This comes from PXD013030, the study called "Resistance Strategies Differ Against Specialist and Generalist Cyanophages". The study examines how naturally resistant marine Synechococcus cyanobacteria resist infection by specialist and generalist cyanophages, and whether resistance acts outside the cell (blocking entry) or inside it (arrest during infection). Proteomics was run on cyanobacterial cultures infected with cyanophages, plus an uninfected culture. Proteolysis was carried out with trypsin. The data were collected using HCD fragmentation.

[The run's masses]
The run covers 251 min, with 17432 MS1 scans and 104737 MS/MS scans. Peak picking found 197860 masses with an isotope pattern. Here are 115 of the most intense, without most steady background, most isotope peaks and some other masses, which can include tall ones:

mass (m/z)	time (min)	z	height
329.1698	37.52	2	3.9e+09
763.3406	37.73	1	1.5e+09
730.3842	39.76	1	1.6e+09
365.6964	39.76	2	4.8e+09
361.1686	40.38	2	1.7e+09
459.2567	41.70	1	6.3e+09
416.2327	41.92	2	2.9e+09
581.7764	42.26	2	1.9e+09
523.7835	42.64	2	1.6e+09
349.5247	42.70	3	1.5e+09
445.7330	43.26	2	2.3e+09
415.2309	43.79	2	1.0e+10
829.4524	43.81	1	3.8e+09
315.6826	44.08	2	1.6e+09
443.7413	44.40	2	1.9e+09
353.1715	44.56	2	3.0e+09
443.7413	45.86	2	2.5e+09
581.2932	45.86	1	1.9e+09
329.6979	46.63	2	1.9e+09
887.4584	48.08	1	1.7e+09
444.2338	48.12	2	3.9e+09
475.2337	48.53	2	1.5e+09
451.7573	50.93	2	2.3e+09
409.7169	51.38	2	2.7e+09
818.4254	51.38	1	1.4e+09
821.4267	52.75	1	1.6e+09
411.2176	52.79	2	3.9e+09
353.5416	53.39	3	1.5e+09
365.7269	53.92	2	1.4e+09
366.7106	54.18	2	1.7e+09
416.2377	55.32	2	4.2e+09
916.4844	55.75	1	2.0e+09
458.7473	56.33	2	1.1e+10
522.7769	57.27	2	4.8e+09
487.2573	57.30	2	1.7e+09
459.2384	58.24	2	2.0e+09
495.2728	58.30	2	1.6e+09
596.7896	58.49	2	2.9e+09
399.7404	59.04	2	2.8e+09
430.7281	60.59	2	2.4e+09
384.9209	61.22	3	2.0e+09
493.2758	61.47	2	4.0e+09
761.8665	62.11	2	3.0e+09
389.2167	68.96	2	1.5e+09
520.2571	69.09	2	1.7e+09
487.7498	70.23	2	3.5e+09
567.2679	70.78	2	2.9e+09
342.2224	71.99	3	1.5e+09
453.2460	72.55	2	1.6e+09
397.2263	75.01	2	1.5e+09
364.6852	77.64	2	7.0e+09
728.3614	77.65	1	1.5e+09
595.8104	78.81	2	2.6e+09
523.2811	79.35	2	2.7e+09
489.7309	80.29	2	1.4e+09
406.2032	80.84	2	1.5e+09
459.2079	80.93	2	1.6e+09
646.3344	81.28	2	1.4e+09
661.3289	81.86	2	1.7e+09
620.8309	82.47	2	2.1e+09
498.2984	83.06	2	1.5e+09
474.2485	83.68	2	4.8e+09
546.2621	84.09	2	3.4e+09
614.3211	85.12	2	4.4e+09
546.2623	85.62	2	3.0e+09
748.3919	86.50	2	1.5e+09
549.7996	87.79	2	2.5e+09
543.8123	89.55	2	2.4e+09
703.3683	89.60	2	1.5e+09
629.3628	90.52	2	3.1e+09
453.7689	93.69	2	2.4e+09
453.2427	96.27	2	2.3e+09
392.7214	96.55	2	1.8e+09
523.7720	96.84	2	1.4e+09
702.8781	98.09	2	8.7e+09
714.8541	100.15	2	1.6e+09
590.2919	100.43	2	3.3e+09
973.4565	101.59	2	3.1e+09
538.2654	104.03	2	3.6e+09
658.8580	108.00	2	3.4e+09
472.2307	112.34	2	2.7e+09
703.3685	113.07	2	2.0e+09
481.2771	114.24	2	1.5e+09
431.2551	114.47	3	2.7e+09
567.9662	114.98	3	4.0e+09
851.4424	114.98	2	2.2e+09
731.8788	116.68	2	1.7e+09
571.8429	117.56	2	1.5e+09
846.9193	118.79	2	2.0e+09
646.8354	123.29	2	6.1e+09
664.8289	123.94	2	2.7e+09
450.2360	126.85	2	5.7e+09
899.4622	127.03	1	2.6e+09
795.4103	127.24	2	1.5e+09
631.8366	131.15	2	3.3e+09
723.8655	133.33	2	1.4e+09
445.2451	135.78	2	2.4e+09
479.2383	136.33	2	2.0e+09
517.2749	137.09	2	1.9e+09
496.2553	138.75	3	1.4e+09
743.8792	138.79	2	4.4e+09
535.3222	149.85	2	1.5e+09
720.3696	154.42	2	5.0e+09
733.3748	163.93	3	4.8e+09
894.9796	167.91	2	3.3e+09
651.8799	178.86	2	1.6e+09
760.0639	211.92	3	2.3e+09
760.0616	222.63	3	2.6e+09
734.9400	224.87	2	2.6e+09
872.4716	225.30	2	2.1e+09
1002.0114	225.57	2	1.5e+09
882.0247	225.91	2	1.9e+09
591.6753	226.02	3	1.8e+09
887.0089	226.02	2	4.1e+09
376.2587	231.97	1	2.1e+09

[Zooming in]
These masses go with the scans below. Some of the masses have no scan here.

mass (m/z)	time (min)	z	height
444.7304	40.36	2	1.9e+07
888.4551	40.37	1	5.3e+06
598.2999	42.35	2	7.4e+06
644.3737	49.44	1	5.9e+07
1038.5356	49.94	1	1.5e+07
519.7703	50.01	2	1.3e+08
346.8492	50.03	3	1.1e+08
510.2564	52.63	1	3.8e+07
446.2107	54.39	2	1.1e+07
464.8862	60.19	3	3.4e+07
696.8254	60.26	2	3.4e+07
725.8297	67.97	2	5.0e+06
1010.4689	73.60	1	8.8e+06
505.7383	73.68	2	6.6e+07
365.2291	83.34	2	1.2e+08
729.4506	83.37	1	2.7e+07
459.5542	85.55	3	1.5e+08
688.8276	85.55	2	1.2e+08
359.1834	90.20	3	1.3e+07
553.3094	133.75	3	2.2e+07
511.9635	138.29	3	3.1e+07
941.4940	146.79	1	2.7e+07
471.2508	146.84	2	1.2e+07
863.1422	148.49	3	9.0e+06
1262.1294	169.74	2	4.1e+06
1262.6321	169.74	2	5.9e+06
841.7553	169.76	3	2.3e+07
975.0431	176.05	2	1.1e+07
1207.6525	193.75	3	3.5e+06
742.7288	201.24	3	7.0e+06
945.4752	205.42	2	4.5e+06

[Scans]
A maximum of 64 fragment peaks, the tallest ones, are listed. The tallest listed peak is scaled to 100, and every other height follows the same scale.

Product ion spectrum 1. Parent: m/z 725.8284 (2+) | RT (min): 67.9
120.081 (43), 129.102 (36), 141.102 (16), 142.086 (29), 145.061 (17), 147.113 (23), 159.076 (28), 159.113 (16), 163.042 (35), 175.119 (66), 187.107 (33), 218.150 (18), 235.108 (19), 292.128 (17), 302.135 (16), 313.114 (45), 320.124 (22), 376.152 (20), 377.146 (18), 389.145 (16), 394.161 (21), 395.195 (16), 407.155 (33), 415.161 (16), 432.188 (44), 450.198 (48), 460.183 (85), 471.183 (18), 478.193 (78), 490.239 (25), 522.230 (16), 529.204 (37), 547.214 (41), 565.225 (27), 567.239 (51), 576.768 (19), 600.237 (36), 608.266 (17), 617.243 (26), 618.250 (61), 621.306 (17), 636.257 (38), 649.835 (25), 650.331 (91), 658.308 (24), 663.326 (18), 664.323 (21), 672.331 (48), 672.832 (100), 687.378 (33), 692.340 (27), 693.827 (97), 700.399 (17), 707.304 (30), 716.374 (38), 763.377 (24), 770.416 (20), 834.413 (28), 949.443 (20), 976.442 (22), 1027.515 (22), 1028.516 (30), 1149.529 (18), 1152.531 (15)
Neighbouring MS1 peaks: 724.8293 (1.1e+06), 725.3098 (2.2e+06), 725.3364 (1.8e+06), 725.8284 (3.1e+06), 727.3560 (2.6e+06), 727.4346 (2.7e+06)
Assigned peaks:
mz,ion
175.119,y1 +R
522.230,y4 +EAM(ox)
621.306,y5 +V
692.340,y6 +A
763.377,y7 +A
834.413,y8 +A
949.443,y9 +D
1149.529,y11 +EA
302.135,b2 +K(cm)D
617.243,b5 +EAD
770.416,y8-CH4SO
159.113,a1
693.827,prec-CH4SO 2+
Peptide call: K(cm)DEADAAAVEAM(ox)R
Estimated confidence: likely

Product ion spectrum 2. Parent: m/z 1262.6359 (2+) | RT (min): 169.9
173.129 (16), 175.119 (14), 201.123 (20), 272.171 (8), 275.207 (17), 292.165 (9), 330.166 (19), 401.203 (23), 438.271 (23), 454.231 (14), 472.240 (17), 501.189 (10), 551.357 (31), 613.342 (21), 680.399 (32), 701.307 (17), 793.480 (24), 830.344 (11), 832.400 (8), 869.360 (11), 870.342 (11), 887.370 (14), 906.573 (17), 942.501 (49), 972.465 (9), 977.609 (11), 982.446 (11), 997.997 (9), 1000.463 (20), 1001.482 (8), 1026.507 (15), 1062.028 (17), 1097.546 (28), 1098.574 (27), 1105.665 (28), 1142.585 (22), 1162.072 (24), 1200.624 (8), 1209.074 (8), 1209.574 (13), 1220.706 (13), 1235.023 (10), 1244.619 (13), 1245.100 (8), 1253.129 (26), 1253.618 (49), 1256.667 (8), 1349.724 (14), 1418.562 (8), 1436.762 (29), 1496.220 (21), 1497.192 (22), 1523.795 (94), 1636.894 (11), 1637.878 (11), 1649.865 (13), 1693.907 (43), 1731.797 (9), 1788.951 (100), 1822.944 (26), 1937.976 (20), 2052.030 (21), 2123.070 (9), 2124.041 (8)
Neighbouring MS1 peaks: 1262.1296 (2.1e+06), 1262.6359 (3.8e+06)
Assigned peaks:
mz,ion
275.207,y2 +KK
438.271,y3 +Y
551.357,y4 +L
680.399,y5 +E
793.480,y6 +L
906.573,y7 +L
977.609,y8 +A
1105.665,y9 +Q
1220.706,y10 +D
1349.724,y11 +E
1436.762,y12 +S
1523.795,y13 +S
1636.894,y14 +I
1693.907,y15 +G
1822.944,y16 +E
1937.976,y17 +D
2052.030,y18 +N
1026.507,y18 2+
2123.070,y19 +A
1062.028,y19 2+
1097.546,y20 2+ +A
1162.072,y21 2+ +E
201.123,b2 +SI
330.166,b3 +E
401.203,b4 +A
472.240,b5 +A
701.307,b7 +ND
830.344,b8 +E
887.370,b9 +G
1000.463,b10 +I
454.231,b5-H2O
869.360,b9-H2O
870.342,b9-NH3
982.446,b10-H2O
173.129,a2
972.465,a10
1253.129,prec-H2O 2+
1253.618,prec-NH3 2+
292.165,int. YK
1001.482,b10 isotope
1637.878,y14 isotope
2124.041,y19 isotope
Peptide call: SIEAANDEGISSEDQALLELYKK with an M+1 precursor
Estimated confidence: very likely

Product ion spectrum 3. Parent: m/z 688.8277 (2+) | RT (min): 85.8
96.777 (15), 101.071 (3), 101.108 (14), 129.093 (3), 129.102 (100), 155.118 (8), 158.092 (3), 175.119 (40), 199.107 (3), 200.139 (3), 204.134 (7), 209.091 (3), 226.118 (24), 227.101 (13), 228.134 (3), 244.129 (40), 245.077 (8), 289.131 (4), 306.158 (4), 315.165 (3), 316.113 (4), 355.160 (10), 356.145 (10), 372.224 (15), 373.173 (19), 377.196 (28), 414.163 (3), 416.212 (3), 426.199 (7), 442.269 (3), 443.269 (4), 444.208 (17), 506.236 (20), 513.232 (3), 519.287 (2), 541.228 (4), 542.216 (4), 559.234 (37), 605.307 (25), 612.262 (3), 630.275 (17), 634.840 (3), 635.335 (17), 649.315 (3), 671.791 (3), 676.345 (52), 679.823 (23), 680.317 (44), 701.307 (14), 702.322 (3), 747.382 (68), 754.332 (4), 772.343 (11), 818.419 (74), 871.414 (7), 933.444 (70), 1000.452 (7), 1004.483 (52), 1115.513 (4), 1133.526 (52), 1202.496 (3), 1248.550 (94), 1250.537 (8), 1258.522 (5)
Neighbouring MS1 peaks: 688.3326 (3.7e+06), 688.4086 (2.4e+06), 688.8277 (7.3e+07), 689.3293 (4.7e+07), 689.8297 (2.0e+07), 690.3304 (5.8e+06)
Assigned peaks:
mz,ion
175.119,y1 +R
306.158,y2 +M
377.196,y3 +A
506.236,y4 +E
605.307,y5 +V
676.345,y6 +A
747.382,y7 +A
818.419,y8 +A
933.444,y9 +D
1004.483,y10 +A
1133.526,y11 +E
1248.550,y12 +D
244.129,b2 +KD
373.173,b3 +E
444.208,b4 +A
559.234,b5 +D
630.275,b6 +A
701.307,b7 +A
772.343,b8 +A
871.414,b9 +V
1000.452,b10 +E
158.092,y1-NH3
289.131,y2-NH3
1115.513,y11-H2O
226.118,b2-H2O
227.101,b2-NH3
355.160,b3-H2O
356.145,b3-NH3
426.199,b4-H2O
541.228,b5-H2O
612.262,b6-H2O
754.332,b8-H2O
101.108,a1
416.212,a4
679.823,prec-H2O 2+
680.317,prec-NH3 2+
245.077,int. DE
316.113,int. DEA
702.322,b7 isotope
Peptide call: KDEADAAAVEAMR
Estimated confidence: near certain

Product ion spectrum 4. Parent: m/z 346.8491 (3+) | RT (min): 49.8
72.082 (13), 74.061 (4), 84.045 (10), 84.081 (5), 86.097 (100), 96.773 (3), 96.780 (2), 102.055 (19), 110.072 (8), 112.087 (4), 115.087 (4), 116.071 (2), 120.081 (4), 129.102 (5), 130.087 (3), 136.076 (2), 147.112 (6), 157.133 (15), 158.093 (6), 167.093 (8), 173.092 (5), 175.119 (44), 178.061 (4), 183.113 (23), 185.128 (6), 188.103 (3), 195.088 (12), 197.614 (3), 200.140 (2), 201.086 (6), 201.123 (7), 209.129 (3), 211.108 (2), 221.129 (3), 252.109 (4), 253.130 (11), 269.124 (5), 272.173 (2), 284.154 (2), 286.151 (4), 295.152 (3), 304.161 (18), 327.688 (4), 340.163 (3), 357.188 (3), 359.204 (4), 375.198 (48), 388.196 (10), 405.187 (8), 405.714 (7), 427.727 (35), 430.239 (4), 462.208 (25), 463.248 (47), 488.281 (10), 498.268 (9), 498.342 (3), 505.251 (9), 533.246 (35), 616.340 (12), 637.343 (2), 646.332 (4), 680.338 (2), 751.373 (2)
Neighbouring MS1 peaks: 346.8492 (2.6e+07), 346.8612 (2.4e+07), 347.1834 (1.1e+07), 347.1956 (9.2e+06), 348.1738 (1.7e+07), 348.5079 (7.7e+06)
Assigned peaks:
mz,ion
175.119,y1 +R
304.161,y2 +E
375.198,y3 +A
188.103,y3 2+
488.281,y4 +L
616.340,y6 +GA
405.714,y8 2+ +GH
158.093,y1-NH3
286.151,y2-H2O
357.188,y3-H2O
211.108,b2-H2O
405.187,b4-H2O
462.208,b5-H2O
533.246,b6-H2O
646.332,b7-H2O
102.055,a1
201.123,a2
157.133,int. AL-CO
167.093,int. GH-CO
173.092,int. AE-CO
185.128,int. AL
195.088,int. GH
201.086,int. AE
252.109,int. GHG
72.082,immonium V
84.045,immonium E-H2O
86.097,immonium L/I
110.072,immonium H
112.087,immonium R-NH3
Peptide call: EVGHGALAER
Estimated confidence: near certain

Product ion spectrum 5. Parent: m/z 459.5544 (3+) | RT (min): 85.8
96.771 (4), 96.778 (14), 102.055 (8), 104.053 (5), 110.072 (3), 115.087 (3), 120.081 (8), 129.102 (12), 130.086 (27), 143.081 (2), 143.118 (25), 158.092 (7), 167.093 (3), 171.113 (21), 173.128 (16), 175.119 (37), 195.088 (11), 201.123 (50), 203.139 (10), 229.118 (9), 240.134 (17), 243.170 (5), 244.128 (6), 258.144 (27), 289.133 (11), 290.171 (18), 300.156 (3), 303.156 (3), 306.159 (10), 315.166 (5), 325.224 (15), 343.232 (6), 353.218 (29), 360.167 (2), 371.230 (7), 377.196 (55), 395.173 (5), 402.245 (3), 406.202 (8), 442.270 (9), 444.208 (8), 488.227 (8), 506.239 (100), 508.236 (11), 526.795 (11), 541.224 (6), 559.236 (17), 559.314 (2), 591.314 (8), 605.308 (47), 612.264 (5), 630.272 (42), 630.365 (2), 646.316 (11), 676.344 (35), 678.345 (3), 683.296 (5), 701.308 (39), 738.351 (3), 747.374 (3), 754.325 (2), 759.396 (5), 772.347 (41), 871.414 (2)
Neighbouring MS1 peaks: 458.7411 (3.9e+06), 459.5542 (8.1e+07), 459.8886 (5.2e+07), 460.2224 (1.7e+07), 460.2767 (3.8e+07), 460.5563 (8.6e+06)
The same neutral mass as scan 3, at another charge and at about the same time. Shared peaks include that scan's b9, y1, y2, y3, y4, y5, y6 and y7.
Assigned peaks:
mz,ion
175.119,y1 +R
306.159,y2 +M
377.196,y3 +A
506.239,y4 +E
605.308,y5 +V
303.156,y5 2+
676.344,y6 +A
747.374,y7 +A
244.128,b2 +KD
444.208,b4 +EA
559.236,b5 +D
630.272,b6 +A
701.308,b7 +A
772.347,b8 +A
871.414,b9 +V
158.092,y1-NH3
289.133,y2-NH3
360.167,y3-NH3
488.227,y4-H2O
541.224,b5-H2O
612.264,b6-H2O
683.296,b7-H2O
115.087,int. AA-CO
143.081,int. AA
143.118,int. AV-CO
171.113,int. AV
201.123,int. VE-CO
229.118,int. VE
300.156,int. AVE
102.055,immonium E
104.053,immonium M
Peptide call: KDEADAAAVEAMR
Estimated confidence: near certain

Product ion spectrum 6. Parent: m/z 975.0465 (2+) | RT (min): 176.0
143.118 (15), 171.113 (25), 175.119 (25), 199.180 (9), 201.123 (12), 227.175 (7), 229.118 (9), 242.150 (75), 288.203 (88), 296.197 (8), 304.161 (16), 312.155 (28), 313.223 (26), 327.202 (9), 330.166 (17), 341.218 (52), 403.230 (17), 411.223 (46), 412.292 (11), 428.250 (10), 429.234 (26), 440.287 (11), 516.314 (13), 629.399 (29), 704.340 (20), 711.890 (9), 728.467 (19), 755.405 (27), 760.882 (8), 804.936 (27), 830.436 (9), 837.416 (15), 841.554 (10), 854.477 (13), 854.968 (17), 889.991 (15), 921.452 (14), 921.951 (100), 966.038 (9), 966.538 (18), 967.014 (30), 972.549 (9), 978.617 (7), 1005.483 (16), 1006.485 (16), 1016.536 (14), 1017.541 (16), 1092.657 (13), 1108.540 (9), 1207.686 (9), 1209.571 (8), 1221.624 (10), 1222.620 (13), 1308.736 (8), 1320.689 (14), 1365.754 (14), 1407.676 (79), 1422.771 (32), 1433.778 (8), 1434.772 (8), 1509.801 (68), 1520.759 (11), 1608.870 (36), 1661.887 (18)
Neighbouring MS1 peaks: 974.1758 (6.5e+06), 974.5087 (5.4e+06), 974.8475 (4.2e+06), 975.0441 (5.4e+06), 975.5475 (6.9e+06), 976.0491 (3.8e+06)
Assigned peaks:
mz,ion
175.119,y1 +R
288.203,y2 +L
403.230,y3 +D
516.314,y4 +L
629.399,y5 +L
728.467,y6 +V
841.554,y7 +L
978.617,y8 +H
1092.657,y9 +N
1207.686,y10 +D
1308.736,y11 +T
1365.754,y12 +G
1422.771,y13 +G
711.890,y13 2+
1509.801,y14 +S
755.405,y14 2+
1608.870,y15 +V
804.936,y15 2+
854.477,y16 2+ +V
889.991,y17 2+ +A
171.113,b2 +GI
242.150,b3 +A
341.218,b4 +V
440.287,b5 +V
1108.540,b12
1221.624,b13 +L
1320.689,b14 +V
1433.778,b15 +L
1661.887,b17 +LD
143.118,a2
313.223,a4
412.292,a5
966.038,prec-H2O 2+
966.538,prec-NH3 2+
199.180,int. LL-CO
201.123,int. LD-CO
227.175,int. LL
229.118,int. LD
854.968,y16 2+ isotope
1222.620,b13 isotope
1434.772,b15 isotope
Peptide call: GIAVVSGGTDNHLVLLDLR
Estimated confidence: likely
Lower-ranked matches: GIAVVSGGTDNHIVLLDLR - long shot
I/L variants: identical fragment masses.

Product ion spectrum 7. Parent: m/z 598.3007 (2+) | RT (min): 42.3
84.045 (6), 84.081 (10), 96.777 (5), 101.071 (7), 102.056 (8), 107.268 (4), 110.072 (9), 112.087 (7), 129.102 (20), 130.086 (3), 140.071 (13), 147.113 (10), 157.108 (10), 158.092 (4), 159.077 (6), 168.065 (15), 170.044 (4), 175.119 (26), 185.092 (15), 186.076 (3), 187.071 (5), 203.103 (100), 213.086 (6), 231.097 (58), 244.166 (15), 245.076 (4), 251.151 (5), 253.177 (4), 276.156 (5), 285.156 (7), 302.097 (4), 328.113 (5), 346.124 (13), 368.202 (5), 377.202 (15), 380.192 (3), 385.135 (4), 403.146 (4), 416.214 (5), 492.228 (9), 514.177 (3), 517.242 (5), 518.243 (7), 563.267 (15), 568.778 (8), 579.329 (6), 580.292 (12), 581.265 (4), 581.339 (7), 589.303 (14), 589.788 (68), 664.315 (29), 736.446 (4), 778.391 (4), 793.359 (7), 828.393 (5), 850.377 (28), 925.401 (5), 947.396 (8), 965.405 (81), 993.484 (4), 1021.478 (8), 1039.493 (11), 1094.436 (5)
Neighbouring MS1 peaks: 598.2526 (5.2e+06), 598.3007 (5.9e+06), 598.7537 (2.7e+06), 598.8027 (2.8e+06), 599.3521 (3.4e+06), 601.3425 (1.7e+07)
Assigned peaks:
mz,ion
175.119,y1 +R
828.393,y8
1039.493,y10 +PN
368.202,b3 +RPN
778.391,b8
1021.478,b10 +NE
157.108,y1-H2O
158.092,y1-NH3
925.401,y9-NH3
993.484,a10
589.303,prec-H2O 2+
589.788,prec-NH3 2+
84.045,immonium E-H2O
102.056,immonium E
112.087,immonium R-NH3
Peptide call: RPNPAGNANER
Estimated confidence: very likely

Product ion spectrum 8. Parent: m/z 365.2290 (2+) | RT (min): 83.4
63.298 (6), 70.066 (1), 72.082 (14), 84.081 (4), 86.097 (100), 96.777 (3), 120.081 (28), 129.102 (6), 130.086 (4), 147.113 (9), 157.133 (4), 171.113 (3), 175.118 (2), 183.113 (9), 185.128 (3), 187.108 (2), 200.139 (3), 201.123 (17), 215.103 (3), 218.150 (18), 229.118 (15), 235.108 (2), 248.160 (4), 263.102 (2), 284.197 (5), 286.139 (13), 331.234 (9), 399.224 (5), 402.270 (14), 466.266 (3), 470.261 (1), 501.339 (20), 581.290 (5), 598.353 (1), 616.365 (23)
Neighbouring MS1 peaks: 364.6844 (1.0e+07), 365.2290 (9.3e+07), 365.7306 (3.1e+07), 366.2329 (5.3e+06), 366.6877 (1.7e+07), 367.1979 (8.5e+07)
Assigned peaks:
mz,ion
147.113,y1 +K
331.234,y3 +AL
402.270,y4 +A
501.339,y5 +V
616.365,y6 +D
229.118,b2 +LD
399.224,b4 +VA
470.261,b5 +A
129.102,y1-H2O
130.086,y1-NH3
598.353,y6-H2O
201.123,a2
157.133,int. AL-CO
171.113,int. VA
185.128,int. AL
187.108,int. DV-CO
215.103,int. DV
286.139,int. DVA
72.082,immonium V
84.081,immonium K-NH3
86.097,immonium L/I
Peptide call: LDVAALK
Estimated confidence: very likely

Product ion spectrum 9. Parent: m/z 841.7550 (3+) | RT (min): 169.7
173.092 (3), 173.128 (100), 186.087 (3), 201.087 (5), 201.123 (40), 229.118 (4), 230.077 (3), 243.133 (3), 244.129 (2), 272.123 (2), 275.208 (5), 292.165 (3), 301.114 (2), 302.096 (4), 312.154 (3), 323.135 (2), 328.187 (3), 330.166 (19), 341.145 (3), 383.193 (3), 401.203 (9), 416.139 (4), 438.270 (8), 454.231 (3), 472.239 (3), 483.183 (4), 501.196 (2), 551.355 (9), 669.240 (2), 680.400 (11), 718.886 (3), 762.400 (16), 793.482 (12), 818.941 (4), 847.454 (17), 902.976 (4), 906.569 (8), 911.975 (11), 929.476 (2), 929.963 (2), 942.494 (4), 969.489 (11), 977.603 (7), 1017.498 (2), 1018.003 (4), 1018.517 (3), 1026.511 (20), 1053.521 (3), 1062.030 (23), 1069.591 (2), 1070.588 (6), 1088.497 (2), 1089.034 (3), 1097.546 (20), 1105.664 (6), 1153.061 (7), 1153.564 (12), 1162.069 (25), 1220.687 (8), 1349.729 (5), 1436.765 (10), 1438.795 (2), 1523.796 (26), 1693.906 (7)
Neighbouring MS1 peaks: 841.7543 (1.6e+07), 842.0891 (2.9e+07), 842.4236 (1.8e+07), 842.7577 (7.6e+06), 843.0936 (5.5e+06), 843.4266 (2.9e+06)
Assigned peaks:
mz,ion
275.208,y2 +KK
438.270,y3 +Y
551.355,y4 +L
680.400,y5 +E
793.482,y6 +L
906.569,y7 +L
977.603,y8 +A
1105.664,y9 +Q
1220.687,y10 +D
1349.729,y11 +E
1436.765,y12 +S
718.886,y12 2+
1523.796,y13 +S
762.400,y13 2+
818.941,y14 2+ +I
1693.906,y15 +G
847.454,y15 2+
911.975,y16 2+ +E
969.489,y17 2+ +D
1026.511,y18 2+ +N
1062.030,y19 2+ +A
1097.546,y20 2+ +A
1162.069,y21 2+ +E
201.123,b2 +SI
330.166,b3 +E
401.203,b4 +A
472.239,b5 +A
902.976,y16-H2O 2+
1017.498,y18-H2O 2+
1018.003,y18-NH3 2+
1053.521,y19-NH3 2+
1089.034,y20-NH3 2+
1153.061,y21-H2O 2+
1153.564,y21-NH3 2+
312.154,b3-H2O
383.193,b4-H2O
454.231,b5-H2O
173.128,a2
173.092,int. EA-CO
186.087,int. AN
201.087,int. EA
230.077,int. ND
243.133,int. IE
272.123,int. EAA
292.165,int. YK
301.114,int. AND
302.096,int. DEG
416.139,int. NDEG
1018.517,y18-NH3 2+ isotope
Peptide call: SIEAANDEGISSEDQALLELYKK
Estimated confidence: near certain

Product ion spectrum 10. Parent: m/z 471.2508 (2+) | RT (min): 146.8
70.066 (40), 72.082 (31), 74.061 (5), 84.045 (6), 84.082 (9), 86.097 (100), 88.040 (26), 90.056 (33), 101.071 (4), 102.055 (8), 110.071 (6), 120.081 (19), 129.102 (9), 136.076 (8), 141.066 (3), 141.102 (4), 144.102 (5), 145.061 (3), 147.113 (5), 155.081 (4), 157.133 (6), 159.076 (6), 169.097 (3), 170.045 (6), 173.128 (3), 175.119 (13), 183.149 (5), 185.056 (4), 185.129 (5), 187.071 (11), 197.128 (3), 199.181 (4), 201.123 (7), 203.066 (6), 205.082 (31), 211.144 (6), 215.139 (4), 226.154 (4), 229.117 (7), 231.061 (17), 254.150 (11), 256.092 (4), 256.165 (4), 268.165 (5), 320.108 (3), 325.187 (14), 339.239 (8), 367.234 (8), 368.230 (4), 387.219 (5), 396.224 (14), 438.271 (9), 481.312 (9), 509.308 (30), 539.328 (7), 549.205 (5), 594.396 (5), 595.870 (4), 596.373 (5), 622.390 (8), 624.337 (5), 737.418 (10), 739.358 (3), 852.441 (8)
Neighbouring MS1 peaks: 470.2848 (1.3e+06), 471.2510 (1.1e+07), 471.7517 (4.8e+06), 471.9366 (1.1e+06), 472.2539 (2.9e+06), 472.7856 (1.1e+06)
Assigned peaks:
mz,ion
90.056,y1 +A
205.082,y2 +D
320.108,y3 +D
211.144,b2 +LP
268.165,b3 +G
367.234,b4 +V
438.271,b5 +A
509.308,b6 +A
622.390,b7 +L
737.418,b8 +D
852.441,b9 +D
187.071,y2-H2O
183.149,a2
339.239,a4
481.312,a6
594.396,a7
155.081,int. PG
157.133,int. AL-CO
185.129,int. AL
201.123,int. LD-CO
203.066,int. DD-CO
229.117,int. LD
231.061,int. DD
254.150,int. PGV
256.165,int. AAL
325.187,int. PGVA
396.224,int. PGVAA
70.066,immonium P
72.082,immonium V
86.097,immonium L/I
88.040,immonium D
Peptide call: LPGVAALDDA
Estimated confidence: near certain

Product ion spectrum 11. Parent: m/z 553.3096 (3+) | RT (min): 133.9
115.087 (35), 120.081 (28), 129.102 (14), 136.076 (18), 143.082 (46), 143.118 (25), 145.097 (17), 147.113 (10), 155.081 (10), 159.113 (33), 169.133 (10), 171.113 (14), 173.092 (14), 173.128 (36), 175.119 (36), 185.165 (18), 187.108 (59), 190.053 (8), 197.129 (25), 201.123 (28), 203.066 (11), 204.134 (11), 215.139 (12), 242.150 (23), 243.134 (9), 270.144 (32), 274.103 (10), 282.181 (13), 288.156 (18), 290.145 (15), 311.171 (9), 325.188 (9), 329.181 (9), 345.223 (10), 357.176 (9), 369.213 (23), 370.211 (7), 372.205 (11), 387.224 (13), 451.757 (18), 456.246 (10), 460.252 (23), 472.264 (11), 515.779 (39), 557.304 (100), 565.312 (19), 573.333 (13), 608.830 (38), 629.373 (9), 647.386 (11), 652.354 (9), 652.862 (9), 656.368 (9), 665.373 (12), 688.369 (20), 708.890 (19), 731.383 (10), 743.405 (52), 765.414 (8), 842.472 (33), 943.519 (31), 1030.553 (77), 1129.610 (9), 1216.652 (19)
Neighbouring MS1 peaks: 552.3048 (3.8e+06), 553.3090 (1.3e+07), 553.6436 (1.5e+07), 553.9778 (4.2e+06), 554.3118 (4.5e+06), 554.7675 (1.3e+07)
Assigned peaks:
mz,ion
175.119,y1 +R
290.145,y2 +D
460.252,y4 +LG
557.304,y5 +P
743.405,y6 +K(cm)
372.205,y6 2+
842.472,y7 +V
943.519,y8 +T
472.264,y8 2+
1030.553,y9 +S
515.779,y9 2+
1129.610,y10 +V
565.312,y10 2+
1216.652,y11 +S
608.830,y11 2+
665.373,y12 2+ +L
708.890,y13 2+ +S
143.082,b2 +AA
242.150,b3 +V
329.181,b4 +S
311.171,b4-H2O
115.087,a2
143.118,int. AV-CO
159.113,int. VS-CO
171.113,int. AV
173.128,int. SL-CO
187.108,int. VS
201.123,int. SL
270.144,int. SLS-H2O
288.156,int. SLS
369.213,int. TVK(cm)-H2O
387.224,int. TVK(cm)
370.211,int. TVK(cm)-H2O isotope
Peptide call: AAVSLSVSTVK(cm)PLGDR
Estimated confidence: likely

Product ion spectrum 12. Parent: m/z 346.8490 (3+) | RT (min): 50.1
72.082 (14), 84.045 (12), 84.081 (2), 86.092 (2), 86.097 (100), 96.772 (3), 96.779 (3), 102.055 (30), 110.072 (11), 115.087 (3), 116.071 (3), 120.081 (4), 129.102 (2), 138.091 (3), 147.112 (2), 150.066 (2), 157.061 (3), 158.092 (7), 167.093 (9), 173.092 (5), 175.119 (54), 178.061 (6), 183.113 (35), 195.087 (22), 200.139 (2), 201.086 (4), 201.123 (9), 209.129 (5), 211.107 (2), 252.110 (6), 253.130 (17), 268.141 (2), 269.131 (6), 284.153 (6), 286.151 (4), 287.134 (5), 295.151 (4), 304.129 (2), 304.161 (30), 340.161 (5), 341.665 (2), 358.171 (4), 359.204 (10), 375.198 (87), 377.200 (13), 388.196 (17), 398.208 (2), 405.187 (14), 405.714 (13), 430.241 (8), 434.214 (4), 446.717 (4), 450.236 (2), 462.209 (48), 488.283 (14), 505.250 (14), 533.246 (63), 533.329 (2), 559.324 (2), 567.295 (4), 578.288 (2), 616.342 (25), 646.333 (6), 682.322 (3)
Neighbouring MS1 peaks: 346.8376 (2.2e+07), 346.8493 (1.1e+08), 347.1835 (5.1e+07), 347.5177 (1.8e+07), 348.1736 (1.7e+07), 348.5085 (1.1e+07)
The same precursor as scan 4 and at about the same time. The peaks in common include scan 4's y1, y2, y3, y4, y6 and y8 2+.
Assigned peaks:
mz,ion
175.119,y1 +R
304.161,y2 +E
375.198,y3 +A
488.283,y4 +L
559.324,y5 +A
616.342,y6 +G
377.200,y7 2+ +H
405.714,y8 2+ +G
158.092,y1-NH3
286.151,y2-H2O
287.134,y2-NH3
358.171,y3-NH3
211.107,b2-H2O
405.187,b4-H2O
462.209,b5-H2O
533.246,b6-H2O
646.333,b7-H2O
102.055,a1
201.123,a2
167.093,int. GH-CO
173.092,int. AE-CO
195.087,int. GH
201.086,int. AE
252.110,int. GHG
72.082,immonium V
84.045,immonium E-H2O
86.097,immonium L/I
110.072,immonium H
Peptide call: EVGHGALAER
Estimated confidence: near certain

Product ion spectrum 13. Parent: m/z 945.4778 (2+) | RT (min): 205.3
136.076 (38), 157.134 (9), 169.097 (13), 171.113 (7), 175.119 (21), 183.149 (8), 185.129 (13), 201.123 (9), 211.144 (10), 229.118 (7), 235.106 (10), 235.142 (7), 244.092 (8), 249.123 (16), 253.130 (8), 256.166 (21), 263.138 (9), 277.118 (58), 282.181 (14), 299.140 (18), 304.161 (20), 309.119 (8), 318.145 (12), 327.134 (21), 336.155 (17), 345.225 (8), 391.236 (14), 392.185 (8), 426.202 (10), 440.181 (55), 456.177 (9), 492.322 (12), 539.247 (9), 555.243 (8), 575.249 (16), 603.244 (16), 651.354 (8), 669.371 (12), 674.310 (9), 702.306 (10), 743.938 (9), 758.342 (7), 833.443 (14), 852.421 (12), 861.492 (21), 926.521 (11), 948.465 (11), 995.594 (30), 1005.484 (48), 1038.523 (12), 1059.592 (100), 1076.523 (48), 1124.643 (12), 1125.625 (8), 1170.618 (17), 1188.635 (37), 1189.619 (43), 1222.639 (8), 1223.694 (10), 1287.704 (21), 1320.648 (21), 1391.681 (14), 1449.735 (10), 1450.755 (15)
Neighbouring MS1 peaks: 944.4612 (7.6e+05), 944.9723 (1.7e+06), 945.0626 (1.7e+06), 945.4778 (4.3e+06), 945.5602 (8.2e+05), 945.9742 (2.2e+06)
Assigned peaks:
mz,ion
391.236,y3 +PFK
651.354,y5 +M(ox)L
861.492,y7 +PI
1059.592,y9 +PT
1188.635,y10 +E
1287.704,y11 +V
1450.755,y12 +Y
277.118,b2 +FE
440.181,b3 +Y
603.244,b4 +Y
995.594,y9-CH4SO
1124.643,y10-CH4SO
1170.618,y10-H2O
1223.694,y11-CH4SO
249.123,a2
575.249,a4
392.185,int. YVE
426.202,int. YYV
456.177,int. EYY
555.243,int. EYYV
669.371,int. PTPIM(ox)L
136.076,immonium Y
1189.619,y10 isotope
Peptide call: FEYYVEPTPIM(ox)LPFK
Estimated confidence: near certain

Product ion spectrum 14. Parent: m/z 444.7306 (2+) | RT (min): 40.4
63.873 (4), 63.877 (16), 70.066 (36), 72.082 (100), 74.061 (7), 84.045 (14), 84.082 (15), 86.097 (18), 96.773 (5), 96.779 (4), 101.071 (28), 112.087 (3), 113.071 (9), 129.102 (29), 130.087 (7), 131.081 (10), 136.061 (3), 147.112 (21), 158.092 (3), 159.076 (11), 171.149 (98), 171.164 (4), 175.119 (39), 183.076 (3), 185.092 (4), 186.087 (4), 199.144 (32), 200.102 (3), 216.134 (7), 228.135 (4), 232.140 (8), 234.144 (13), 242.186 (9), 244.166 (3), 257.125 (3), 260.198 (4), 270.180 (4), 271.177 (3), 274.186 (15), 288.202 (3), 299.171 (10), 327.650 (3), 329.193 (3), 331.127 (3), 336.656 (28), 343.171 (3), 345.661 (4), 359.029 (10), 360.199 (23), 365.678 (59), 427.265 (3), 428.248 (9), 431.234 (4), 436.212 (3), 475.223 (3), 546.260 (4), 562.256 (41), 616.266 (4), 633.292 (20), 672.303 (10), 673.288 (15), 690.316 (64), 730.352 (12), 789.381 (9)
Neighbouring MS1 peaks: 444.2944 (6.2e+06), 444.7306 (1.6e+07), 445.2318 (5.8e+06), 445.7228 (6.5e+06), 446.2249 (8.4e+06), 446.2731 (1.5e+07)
Assigned peaks:
mz,ion
175.119,y1 +R
232.140,y2 +G
360.199,y3 +Q
475.223,y4 +D
562.256,y5 +S
690.316,y6 +Q
345.661,y6 2+
789.381,y7 +V
199.144,b2 +VV
158.092,y1-NH3
343.171,y3-NH3
672.303,y6-H2O
673.288,y6-NH3
336.656,y6-H2O 2+
171.149,a2
436.212,prec-NH3 2+
186.087,int. QG
228.135,int. VQ
331.127,int. QSD
72.082,immonium V
84.045,immonium Q-NH3
101.071,immonium Q
112.087,immonium R-NH3
Peptide call: VVQSDQGR
Estimated confidence: near certain

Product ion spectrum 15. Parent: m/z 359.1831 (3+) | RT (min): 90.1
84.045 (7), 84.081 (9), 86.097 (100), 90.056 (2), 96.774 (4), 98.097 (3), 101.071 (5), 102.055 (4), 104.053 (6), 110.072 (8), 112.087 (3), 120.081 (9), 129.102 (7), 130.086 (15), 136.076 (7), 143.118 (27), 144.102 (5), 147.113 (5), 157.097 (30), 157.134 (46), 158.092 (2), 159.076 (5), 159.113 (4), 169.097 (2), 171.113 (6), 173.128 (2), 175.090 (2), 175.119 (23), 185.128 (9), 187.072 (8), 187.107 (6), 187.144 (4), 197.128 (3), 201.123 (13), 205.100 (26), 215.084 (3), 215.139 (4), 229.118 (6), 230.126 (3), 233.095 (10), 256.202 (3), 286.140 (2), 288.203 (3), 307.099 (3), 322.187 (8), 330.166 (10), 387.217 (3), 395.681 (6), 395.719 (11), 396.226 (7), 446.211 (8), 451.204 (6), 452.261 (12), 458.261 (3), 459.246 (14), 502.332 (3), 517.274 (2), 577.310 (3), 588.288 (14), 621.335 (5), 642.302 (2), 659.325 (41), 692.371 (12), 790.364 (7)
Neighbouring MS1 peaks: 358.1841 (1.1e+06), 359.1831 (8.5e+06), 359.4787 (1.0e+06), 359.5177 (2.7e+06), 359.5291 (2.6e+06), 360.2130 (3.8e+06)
Assigned peaks:
mz,ion
175.119,y1 +R
322.187,y2 +F
459.246,y3 +H
230.126,y3 2+
588.288,y4 +E
659.325,y5 +A
330.166,y5 2+
790.364,y6 +M
446.211,y7 2+ +T
185.128,b2 +AL
158.092,y1-NH3
642.302,y5-NH3
157.134,a2
187.144,int. LT-CO
197.128,int. LT-H2O
205.100,int. TM-CO
215.084,int. TM-H2O
215.139,int. LT
233.095,int. TM
84.045,immonium E-H2O
86.097,immonium L/I
102.055,immonium E
104.053,immonium M
110.072,immonium H
112.087,immonium R-NH3
120.081,immonium F
Peptide call: ALTMAEHFR
Estimated confidence: near certain

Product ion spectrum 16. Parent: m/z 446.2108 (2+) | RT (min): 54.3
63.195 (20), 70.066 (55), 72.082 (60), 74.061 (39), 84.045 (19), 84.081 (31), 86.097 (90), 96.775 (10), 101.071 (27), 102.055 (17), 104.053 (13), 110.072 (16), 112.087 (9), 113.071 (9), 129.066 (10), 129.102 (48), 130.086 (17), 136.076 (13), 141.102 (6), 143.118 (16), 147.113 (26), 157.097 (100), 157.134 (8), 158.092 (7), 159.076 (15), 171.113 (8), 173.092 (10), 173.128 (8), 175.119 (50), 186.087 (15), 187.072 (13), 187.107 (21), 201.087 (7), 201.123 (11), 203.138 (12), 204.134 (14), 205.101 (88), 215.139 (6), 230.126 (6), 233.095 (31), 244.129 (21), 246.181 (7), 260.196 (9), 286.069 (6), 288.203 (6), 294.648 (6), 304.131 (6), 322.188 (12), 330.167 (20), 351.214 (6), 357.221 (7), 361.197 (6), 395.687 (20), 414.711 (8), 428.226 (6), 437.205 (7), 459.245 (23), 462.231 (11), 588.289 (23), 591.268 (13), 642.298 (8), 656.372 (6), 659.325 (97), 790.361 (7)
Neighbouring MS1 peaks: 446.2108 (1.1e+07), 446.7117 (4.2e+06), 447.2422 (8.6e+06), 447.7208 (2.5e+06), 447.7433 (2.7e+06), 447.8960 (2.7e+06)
Against scan 15, this peptide measures about 184.12 Da lighter. Recurring here: that scan's y1, y2, y3, y4, y5, y5 2+ and y6.
Assigned peaks:
mz,ion
175.119,y1 +R
322.188,y2 +F
459.245,y3 +H
588.289,y4 +E
294.648,y4 2+
659.325,y5 +A
330.167,y5 2+
790.361,y6 +M
395.687,y6 2+
233.095,b2 +TM
304.131,b3 +A
158.092,y1-NH3
642.298,y5-NH3
74.061,a1
205.101,a2
437.205,prec-H2O 2+
84.045,immonium E-H2O
102.055,immonium E
104.053,immonium M
110.072,immonium H
112.087,immonium R-NH3
Peptide call: TMAEHFR
Estimated confidence: near certain

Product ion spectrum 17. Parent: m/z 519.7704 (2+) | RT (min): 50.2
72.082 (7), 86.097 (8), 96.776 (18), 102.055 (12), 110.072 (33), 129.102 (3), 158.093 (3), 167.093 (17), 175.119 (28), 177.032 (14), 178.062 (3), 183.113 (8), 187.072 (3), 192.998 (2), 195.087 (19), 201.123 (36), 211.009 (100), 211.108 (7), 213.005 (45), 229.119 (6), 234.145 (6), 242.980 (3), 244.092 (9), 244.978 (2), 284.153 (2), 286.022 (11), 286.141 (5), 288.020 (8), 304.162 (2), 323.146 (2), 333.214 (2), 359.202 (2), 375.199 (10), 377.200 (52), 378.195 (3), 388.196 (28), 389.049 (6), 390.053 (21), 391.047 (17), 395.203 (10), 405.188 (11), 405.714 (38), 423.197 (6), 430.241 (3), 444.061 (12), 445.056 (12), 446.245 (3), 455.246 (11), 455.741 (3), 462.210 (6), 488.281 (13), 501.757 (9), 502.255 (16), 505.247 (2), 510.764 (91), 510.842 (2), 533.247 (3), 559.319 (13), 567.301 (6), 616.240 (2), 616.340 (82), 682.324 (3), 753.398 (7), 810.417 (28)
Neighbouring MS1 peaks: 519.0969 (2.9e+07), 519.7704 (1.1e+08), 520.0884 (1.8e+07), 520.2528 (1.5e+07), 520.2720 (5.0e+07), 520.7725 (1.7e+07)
The same neutral mass as scan 4, in a different charge state and at about the same time. Shared peaks include scan 4's y1, y2, y3, y4, y6 and y8 2+.
Assigned peaks:
mz,ion
175.119,y1 +R
304.162,y2 +E
375.199,y3 +A
488.281,y4 +L
559.319,y5 +A
616.340,y6 +G
753.398,y7 +H
377.200,y7 2+
810.417,y8 +G
405.714,y8 2+
455.246,y9 2+ +V
229.119,b2 +EV
286.141,b3 +G
423.197,b4 +H
158.093,y1-NH3
446.245,y9-H2O 2+
211.108,b2-H2O
405.188,b4-H2O
462.210,b5-H2O
533.247,b6-H2O
102.055,a1
201.123,a2
395.203,a4
510.764,prec-H2O 2+
167.093,int. GH-CO
195.087,int. GH
323.146,int. GHGA
72.082,immonium V
86.097,immonium L/I
110.072,immonium H
455.741,y9 2+ isotope
Peptide call: EVGHGALAER
Estimated confidence: near certain

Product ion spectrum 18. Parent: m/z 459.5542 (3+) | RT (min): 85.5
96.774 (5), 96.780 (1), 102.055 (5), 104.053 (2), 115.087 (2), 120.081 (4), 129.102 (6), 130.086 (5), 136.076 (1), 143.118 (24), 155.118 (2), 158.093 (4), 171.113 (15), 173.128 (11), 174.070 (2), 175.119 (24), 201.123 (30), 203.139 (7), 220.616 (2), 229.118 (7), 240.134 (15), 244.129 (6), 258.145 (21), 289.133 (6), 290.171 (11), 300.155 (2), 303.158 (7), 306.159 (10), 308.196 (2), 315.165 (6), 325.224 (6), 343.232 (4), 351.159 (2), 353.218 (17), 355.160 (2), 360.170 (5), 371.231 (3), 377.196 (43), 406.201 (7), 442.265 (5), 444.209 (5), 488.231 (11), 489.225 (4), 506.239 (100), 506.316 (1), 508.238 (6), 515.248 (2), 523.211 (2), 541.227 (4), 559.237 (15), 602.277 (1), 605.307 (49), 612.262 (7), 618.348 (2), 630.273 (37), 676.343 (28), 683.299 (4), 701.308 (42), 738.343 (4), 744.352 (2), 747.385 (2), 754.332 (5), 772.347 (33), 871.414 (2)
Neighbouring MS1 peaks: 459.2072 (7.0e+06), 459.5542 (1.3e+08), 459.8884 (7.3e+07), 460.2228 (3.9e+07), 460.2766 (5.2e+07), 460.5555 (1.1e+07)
The same neutral mass as scan 3, in a different charge state and at about the same time. The peaks in common include that scan's b9, y1, y2, y3, y4, y5, y6 and y7.
Assigned peaks:
mz,ion
175.119,y1 +R
306.159,y2 +M
377.196,y3 +A
506.239,y4 +E
605.307,y5 +V
303.158,y5 2+
676.343,y6 +A
747.385,y7 +A
244.129,b2 +KD
444.209,b4 +EA
559.237,b5 +D
630.273,b6 +A
701.308,b7 +A
351.159,b7 2+
772.347,b8 +A
871.414,b9 +V
158.093,y1-NH3
289.133,y2-NH3
360.170,y3-NH3
488.231,y4-H2O
355.160,b3-H2O
541.227,b5-H2O
612.262,b6-H2O
683.299,b7-H2O
754.332,b8-H2O
602.277,a6
744.352,a8
143.118,int. AV-CO
171.113,int. AV
201.123,int. VE-CO
229.118,int. VE
300.155,int. AVE
102.055,immonium E
104.053,immonium M
489.225,y4-H2O isotope
Peptide call: KDEADAAAVEAMR
Estimated confidence: near certain

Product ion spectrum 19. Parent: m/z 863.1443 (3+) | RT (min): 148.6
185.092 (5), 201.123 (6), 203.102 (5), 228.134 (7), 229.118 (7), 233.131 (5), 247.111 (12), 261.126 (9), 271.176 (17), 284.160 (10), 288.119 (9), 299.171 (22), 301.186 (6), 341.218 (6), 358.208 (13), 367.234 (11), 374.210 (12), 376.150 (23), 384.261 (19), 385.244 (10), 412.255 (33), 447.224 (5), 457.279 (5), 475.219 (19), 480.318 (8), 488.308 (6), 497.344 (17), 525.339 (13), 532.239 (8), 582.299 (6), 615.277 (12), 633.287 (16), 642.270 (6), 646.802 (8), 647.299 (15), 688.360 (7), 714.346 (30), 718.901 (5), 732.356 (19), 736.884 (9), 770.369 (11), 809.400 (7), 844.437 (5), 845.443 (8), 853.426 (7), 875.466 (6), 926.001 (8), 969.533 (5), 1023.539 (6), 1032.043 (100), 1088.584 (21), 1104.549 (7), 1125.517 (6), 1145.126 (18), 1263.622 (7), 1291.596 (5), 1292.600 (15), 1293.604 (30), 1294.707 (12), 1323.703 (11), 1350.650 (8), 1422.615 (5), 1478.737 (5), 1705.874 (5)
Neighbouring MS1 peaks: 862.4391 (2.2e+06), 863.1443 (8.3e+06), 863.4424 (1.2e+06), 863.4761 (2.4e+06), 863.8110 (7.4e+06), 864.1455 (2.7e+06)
Assigned peaks:
mz,ion
301.186,y3 +PGK
358.208,y4 +G
457.279,y5 +V
969.533,y10
875.466,y17 2+
926.001,y18 2+ +T
1032.043,y20 2+ +PD
1088.584,y21 2+ +L
1145.126,y22 2+ +L
299.171,b4
412.255,b5 +L
525.339,b6 +L
1294.707,b13
284.160,y3-NH3
1023.539,y20-NH3 2+
271.176,a4
384.261,a5
497.344,a6
228.134,int. GGI
288.119,int. DTA
341.218,int. GGIL
Peptide call: AGGILLPDTAKEKPQVGEVVQVGPGK
Estimated confidence: very likely

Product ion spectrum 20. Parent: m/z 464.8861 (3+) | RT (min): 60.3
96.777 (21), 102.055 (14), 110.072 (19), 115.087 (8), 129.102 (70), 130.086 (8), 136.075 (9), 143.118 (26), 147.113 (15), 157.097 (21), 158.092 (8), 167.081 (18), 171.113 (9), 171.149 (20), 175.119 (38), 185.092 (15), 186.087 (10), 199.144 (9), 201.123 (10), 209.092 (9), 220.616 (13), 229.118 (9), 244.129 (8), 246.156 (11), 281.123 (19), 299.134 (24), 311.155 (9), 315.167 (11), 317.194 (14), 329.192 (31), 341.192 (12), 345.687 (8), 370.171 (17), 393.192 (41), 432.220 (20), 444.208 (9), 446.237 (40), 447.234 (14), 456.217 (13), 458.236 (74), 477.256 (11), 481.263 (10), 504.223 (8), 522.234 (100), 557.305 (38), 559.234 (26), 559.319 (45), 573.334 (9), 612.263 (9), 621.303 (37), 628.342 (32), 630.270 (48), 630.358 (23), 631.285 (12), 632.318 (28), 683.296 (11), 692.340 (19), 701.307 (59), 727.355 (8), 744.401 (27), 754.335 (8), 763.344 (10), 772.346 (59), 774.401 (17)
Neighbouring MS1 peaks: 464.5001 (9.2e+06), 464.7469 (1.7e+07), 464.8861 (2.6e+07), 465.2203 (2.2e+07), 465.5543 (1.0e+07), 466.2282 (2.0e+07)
Compared with scan 5, the neutral mass is about 16.00 Da heavier. Shared peaks include that scan's b2, b4, b5, b6, b7, b8 and y1. Moved by the same mass, divided by the ion's charge: that scan's y3 to 393.192, y4 to 522.234, y5 to 621.303, y5 2+ to 311.155, y6 to 692.340.
Assigned peaks:
mz,ion
175.119,y1 +R
393.192,y3 +AM(ox)
522.234,y4 +E
621.303,y5 +V
311.155,y5 2+
692.340,y6 +A
244.129,b2 +KD
444.208,b4 +EA
559.234,b5 +D
630.270,b6 +A
701.307,b7 +A
772.346,b8 +A
158.092,y1-NH3
329.192,y3-CH4SO
458.236,y4-CH4SO
504.223,y4-H2O
557.305,y5-CH4SO
628.342,y6-CH4SO
612.263,b6-H2O
683.296,b7-H2O
754.335,b8-H2O
102.055,immonium E
Peptide call: KDEADAAAVEAM(ox)R
Estimated confidence: near certain

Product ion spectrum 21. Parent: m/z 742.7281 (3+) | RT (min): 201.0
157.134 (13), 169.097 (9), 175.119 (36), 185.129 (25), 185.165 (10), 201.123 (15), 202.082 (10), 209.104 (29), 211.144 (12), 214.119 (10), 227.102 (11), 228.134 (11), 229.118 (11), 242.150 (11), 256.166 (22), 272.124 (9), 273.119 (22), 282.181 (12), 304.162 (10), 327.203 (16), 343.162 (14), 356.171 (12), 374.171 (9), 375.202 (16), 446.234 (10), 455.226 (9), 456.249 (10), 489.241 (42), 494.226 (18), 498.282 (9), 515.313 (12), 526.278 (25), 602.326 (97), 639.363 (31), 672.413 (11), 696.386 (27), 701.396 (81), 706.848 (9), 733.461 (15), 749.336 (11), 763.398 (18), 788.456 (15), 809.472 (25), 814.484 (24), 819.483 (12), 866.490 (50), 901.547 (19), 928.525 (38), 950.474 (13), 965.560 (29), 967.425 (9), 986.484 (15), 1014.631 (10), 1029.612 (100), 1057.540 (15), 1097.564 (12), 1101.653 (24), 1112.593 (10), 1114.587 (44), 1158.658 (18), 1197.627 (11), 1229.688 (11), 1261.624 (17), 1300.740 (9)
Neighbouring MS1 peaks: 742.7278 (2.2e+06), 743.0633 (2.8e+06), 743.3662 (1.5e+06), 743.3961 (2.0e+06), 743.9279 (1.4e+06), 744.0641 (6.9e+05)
Assigned peaks:
mz,ion
175.119,y1 +R
304.162,y2 +E
375.202,y3 +A
489.241,y4 +N
602.326,y5 +L
701.396,y6 +V
814.484,y7 +L
928.525,y8 +N
1114.587,y10 +GE
1261.624,y11 +M(ox)
209.104,b2 +AH
356.171,b3 +F
526.278,b5 +GL
639.363,b6 +I
696.386,b7 +G
809.472,b8 +L
866.490,b9 +G
965.560,b10 +V
1112.593,b11 +M(ox)
706.848,b14 2+ +GEN
763.398,b15 2+ +L
456.249,y8-NH3 2+
1097.564,y10-NH3
1197.627,y11-CH4SO
498.282,a5
228.134,int. NL
327.203,int. NLV
Peptide call: AHFGLIGLGVM(ox)GENLVLNAER
Estimated confidence: near certain

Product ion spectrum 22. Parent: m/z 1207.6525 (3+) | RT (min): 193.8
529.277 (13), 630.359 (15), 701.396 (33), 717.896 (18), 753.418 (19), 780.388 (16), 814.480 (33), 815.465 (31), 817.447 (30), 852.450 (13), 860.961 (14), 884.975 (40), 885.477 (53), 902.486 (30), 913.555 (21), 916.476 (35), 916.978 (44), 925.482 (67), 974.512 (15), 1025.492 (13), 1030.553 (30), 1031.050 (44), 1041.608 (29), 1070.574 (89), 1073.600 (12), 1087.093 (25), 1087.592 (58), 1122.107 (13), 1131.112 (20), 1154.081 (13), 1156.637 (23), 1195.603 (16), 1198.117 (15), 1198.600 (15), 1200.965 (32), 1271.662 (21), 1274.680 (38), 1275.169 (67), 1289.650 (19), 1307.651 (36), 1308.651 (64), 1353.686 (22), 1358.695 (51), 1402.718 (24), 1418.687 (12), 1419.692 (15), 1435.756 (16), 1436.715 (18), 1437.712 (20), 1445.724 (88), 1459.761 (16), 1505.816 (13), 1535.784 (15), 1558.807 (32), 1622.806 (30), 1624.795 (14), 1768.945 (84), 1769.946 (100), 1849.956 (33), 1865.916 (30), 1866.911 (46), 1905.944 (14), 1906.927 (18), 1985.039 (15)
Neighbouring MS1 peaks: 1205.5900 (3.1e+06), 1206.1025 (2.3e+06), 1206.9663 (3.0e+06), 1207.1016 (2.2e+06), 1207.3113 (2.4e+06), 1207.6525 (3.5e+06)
Assigned peaks:
mz,ion
701.396,y7
1402.718,y27 2+
1436.715,b14
1198.600,b23 2+
1459.761,b28 2+
1505.816,y15-NH3
753.418,y15-NH3 2+
1437.712,y28-NH3 2+
1418.687,b14-H2O
1419.692,b14-NH3
1200.965,prec-H2O 3+
Peptide call: VDDVISVSGHRLGTMEIESALVSHKSVAEAAVVGR with an M+2 precursor
Estimated confidence: toss-up

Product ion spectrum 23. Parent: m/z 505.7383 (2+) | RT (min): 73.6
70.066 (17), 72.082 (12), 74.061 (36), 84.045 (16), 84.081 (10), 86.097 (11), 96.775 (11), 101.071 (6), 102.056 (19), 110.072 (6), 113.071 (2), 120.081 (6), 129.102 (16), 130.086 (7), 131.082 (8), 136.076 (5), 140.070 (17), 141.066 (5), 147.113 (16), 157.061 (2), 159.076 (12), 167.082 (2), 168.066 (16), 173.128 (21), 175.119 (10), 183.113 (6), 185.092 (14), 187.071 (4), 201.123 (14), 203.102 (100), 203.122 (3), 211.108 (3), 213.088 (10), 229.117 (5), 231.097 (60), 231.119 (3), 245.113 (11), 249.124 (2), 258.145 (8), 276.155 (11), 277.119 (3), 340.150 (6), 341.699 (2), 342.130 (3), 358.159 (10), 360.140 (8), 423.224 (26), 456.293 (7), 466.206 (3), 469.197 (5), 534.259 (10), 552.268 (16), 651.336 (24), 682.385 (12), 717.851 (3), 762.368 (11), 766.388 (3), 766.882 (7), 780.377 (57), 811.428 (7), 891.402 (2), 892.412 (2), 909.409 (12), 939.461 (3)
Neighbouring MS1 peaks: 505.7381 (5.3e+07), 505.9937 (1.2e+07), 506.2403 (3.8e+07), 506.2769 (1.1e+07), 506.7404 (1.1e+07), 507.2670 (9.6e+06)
Assigned peaks:
mz,ion
147.113,y1 +K
276.155,y2 +E
423.224,y3 +F
552.268,y4 +E
651.336,y5 +V
780.377,y6 +E
231.097,b2 +TE
360.140,b3 +E
129.102,y1-H2O
130.086,y1-NH3
258.145,y2-H2O
534.259,y4-H2O
762.368,y6-H2O
891.402,y7-H2O
213.088,b2-H2O
342.130,b3-H2O
74.061,a1
203.102,a2
201.123,int. EV-CO
211.108,int. EV-H2O
229.117,int. EV
249.124,int. EF-CO
277.119,int. EF
340.150,int. EEV-H2O
358.159,int. EEV
72.082,immonium V
84.045,immonium E-H2O
84.081,immonium K-NH3
102.056,immonium E
120.081,immonium F
892.412,y7-H2O isotope
Peptide call: TEEVEFEK
Estimated confidence: near certain

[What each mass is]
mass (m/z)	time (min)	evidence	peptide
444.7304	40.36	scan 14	VVQSDQGR
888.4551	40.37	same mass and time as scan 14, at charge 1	VVQSDQGR
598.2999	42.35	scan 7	RPNPAGNANER
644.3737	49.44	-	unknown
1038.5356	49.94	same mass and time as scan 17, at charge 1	EVGHGALAER
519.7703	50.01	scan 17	EVGHGALAER
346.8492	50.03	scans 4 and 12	EVGHGALAER
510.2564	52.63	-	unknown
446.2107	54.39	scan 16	TMAEHFR
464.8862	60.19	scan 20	KDEADAAAVEAM(ox)R
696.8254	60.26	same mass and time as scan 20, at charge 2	KDEADAAAVEAM(ox)R
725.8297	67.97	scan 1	K(cm)DEADAAAVEAM(ox)R (uncertain)
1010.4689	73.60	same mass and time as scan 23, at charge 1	TEEVEFEK
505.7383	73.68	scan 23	TEEVEFEK
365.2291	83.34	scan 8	LDVAALK
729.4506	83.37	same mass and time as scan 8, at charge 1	LDVAALK
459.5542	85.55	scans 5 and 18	KDEADAAAVEAMR
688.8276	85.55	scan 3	KDEADAAAVEAMR
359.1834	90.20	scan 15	ALTMAEHFR
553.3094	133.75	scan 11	AAVSLSVSTVK(cm)PLGDR (uncertain)
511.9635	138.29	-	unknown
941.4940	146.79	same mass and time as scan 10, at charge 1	LPGVAALDDA
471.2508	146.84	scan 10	LPGVAALDDA
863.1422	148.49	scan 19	AGGILLPDTAKEKPQVGEVVQVGPGK
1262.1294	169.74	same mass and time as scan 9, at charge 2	SIEAANDEGISSEDQALLELYKK
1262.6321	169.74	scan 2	SIEAANDEGISSEDQALLELYKK with an M+1 precursor
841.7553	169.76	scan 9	SIEAANDEGISSEDQALLELYKK
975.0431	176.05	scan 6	GIAVVSGGTDNHLVLLDLR (I or L uncertain)
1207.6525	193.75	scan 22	VDDVISVSGHRLGTMEIESALVSHKSVAEAAVVGR with an M+2 precursor (uncertain)
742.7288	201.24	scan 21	AHFGLIGLGVM(ox)GENLVLNAER
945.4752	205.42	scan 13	FEYYVEPTPIM(ox)LPFK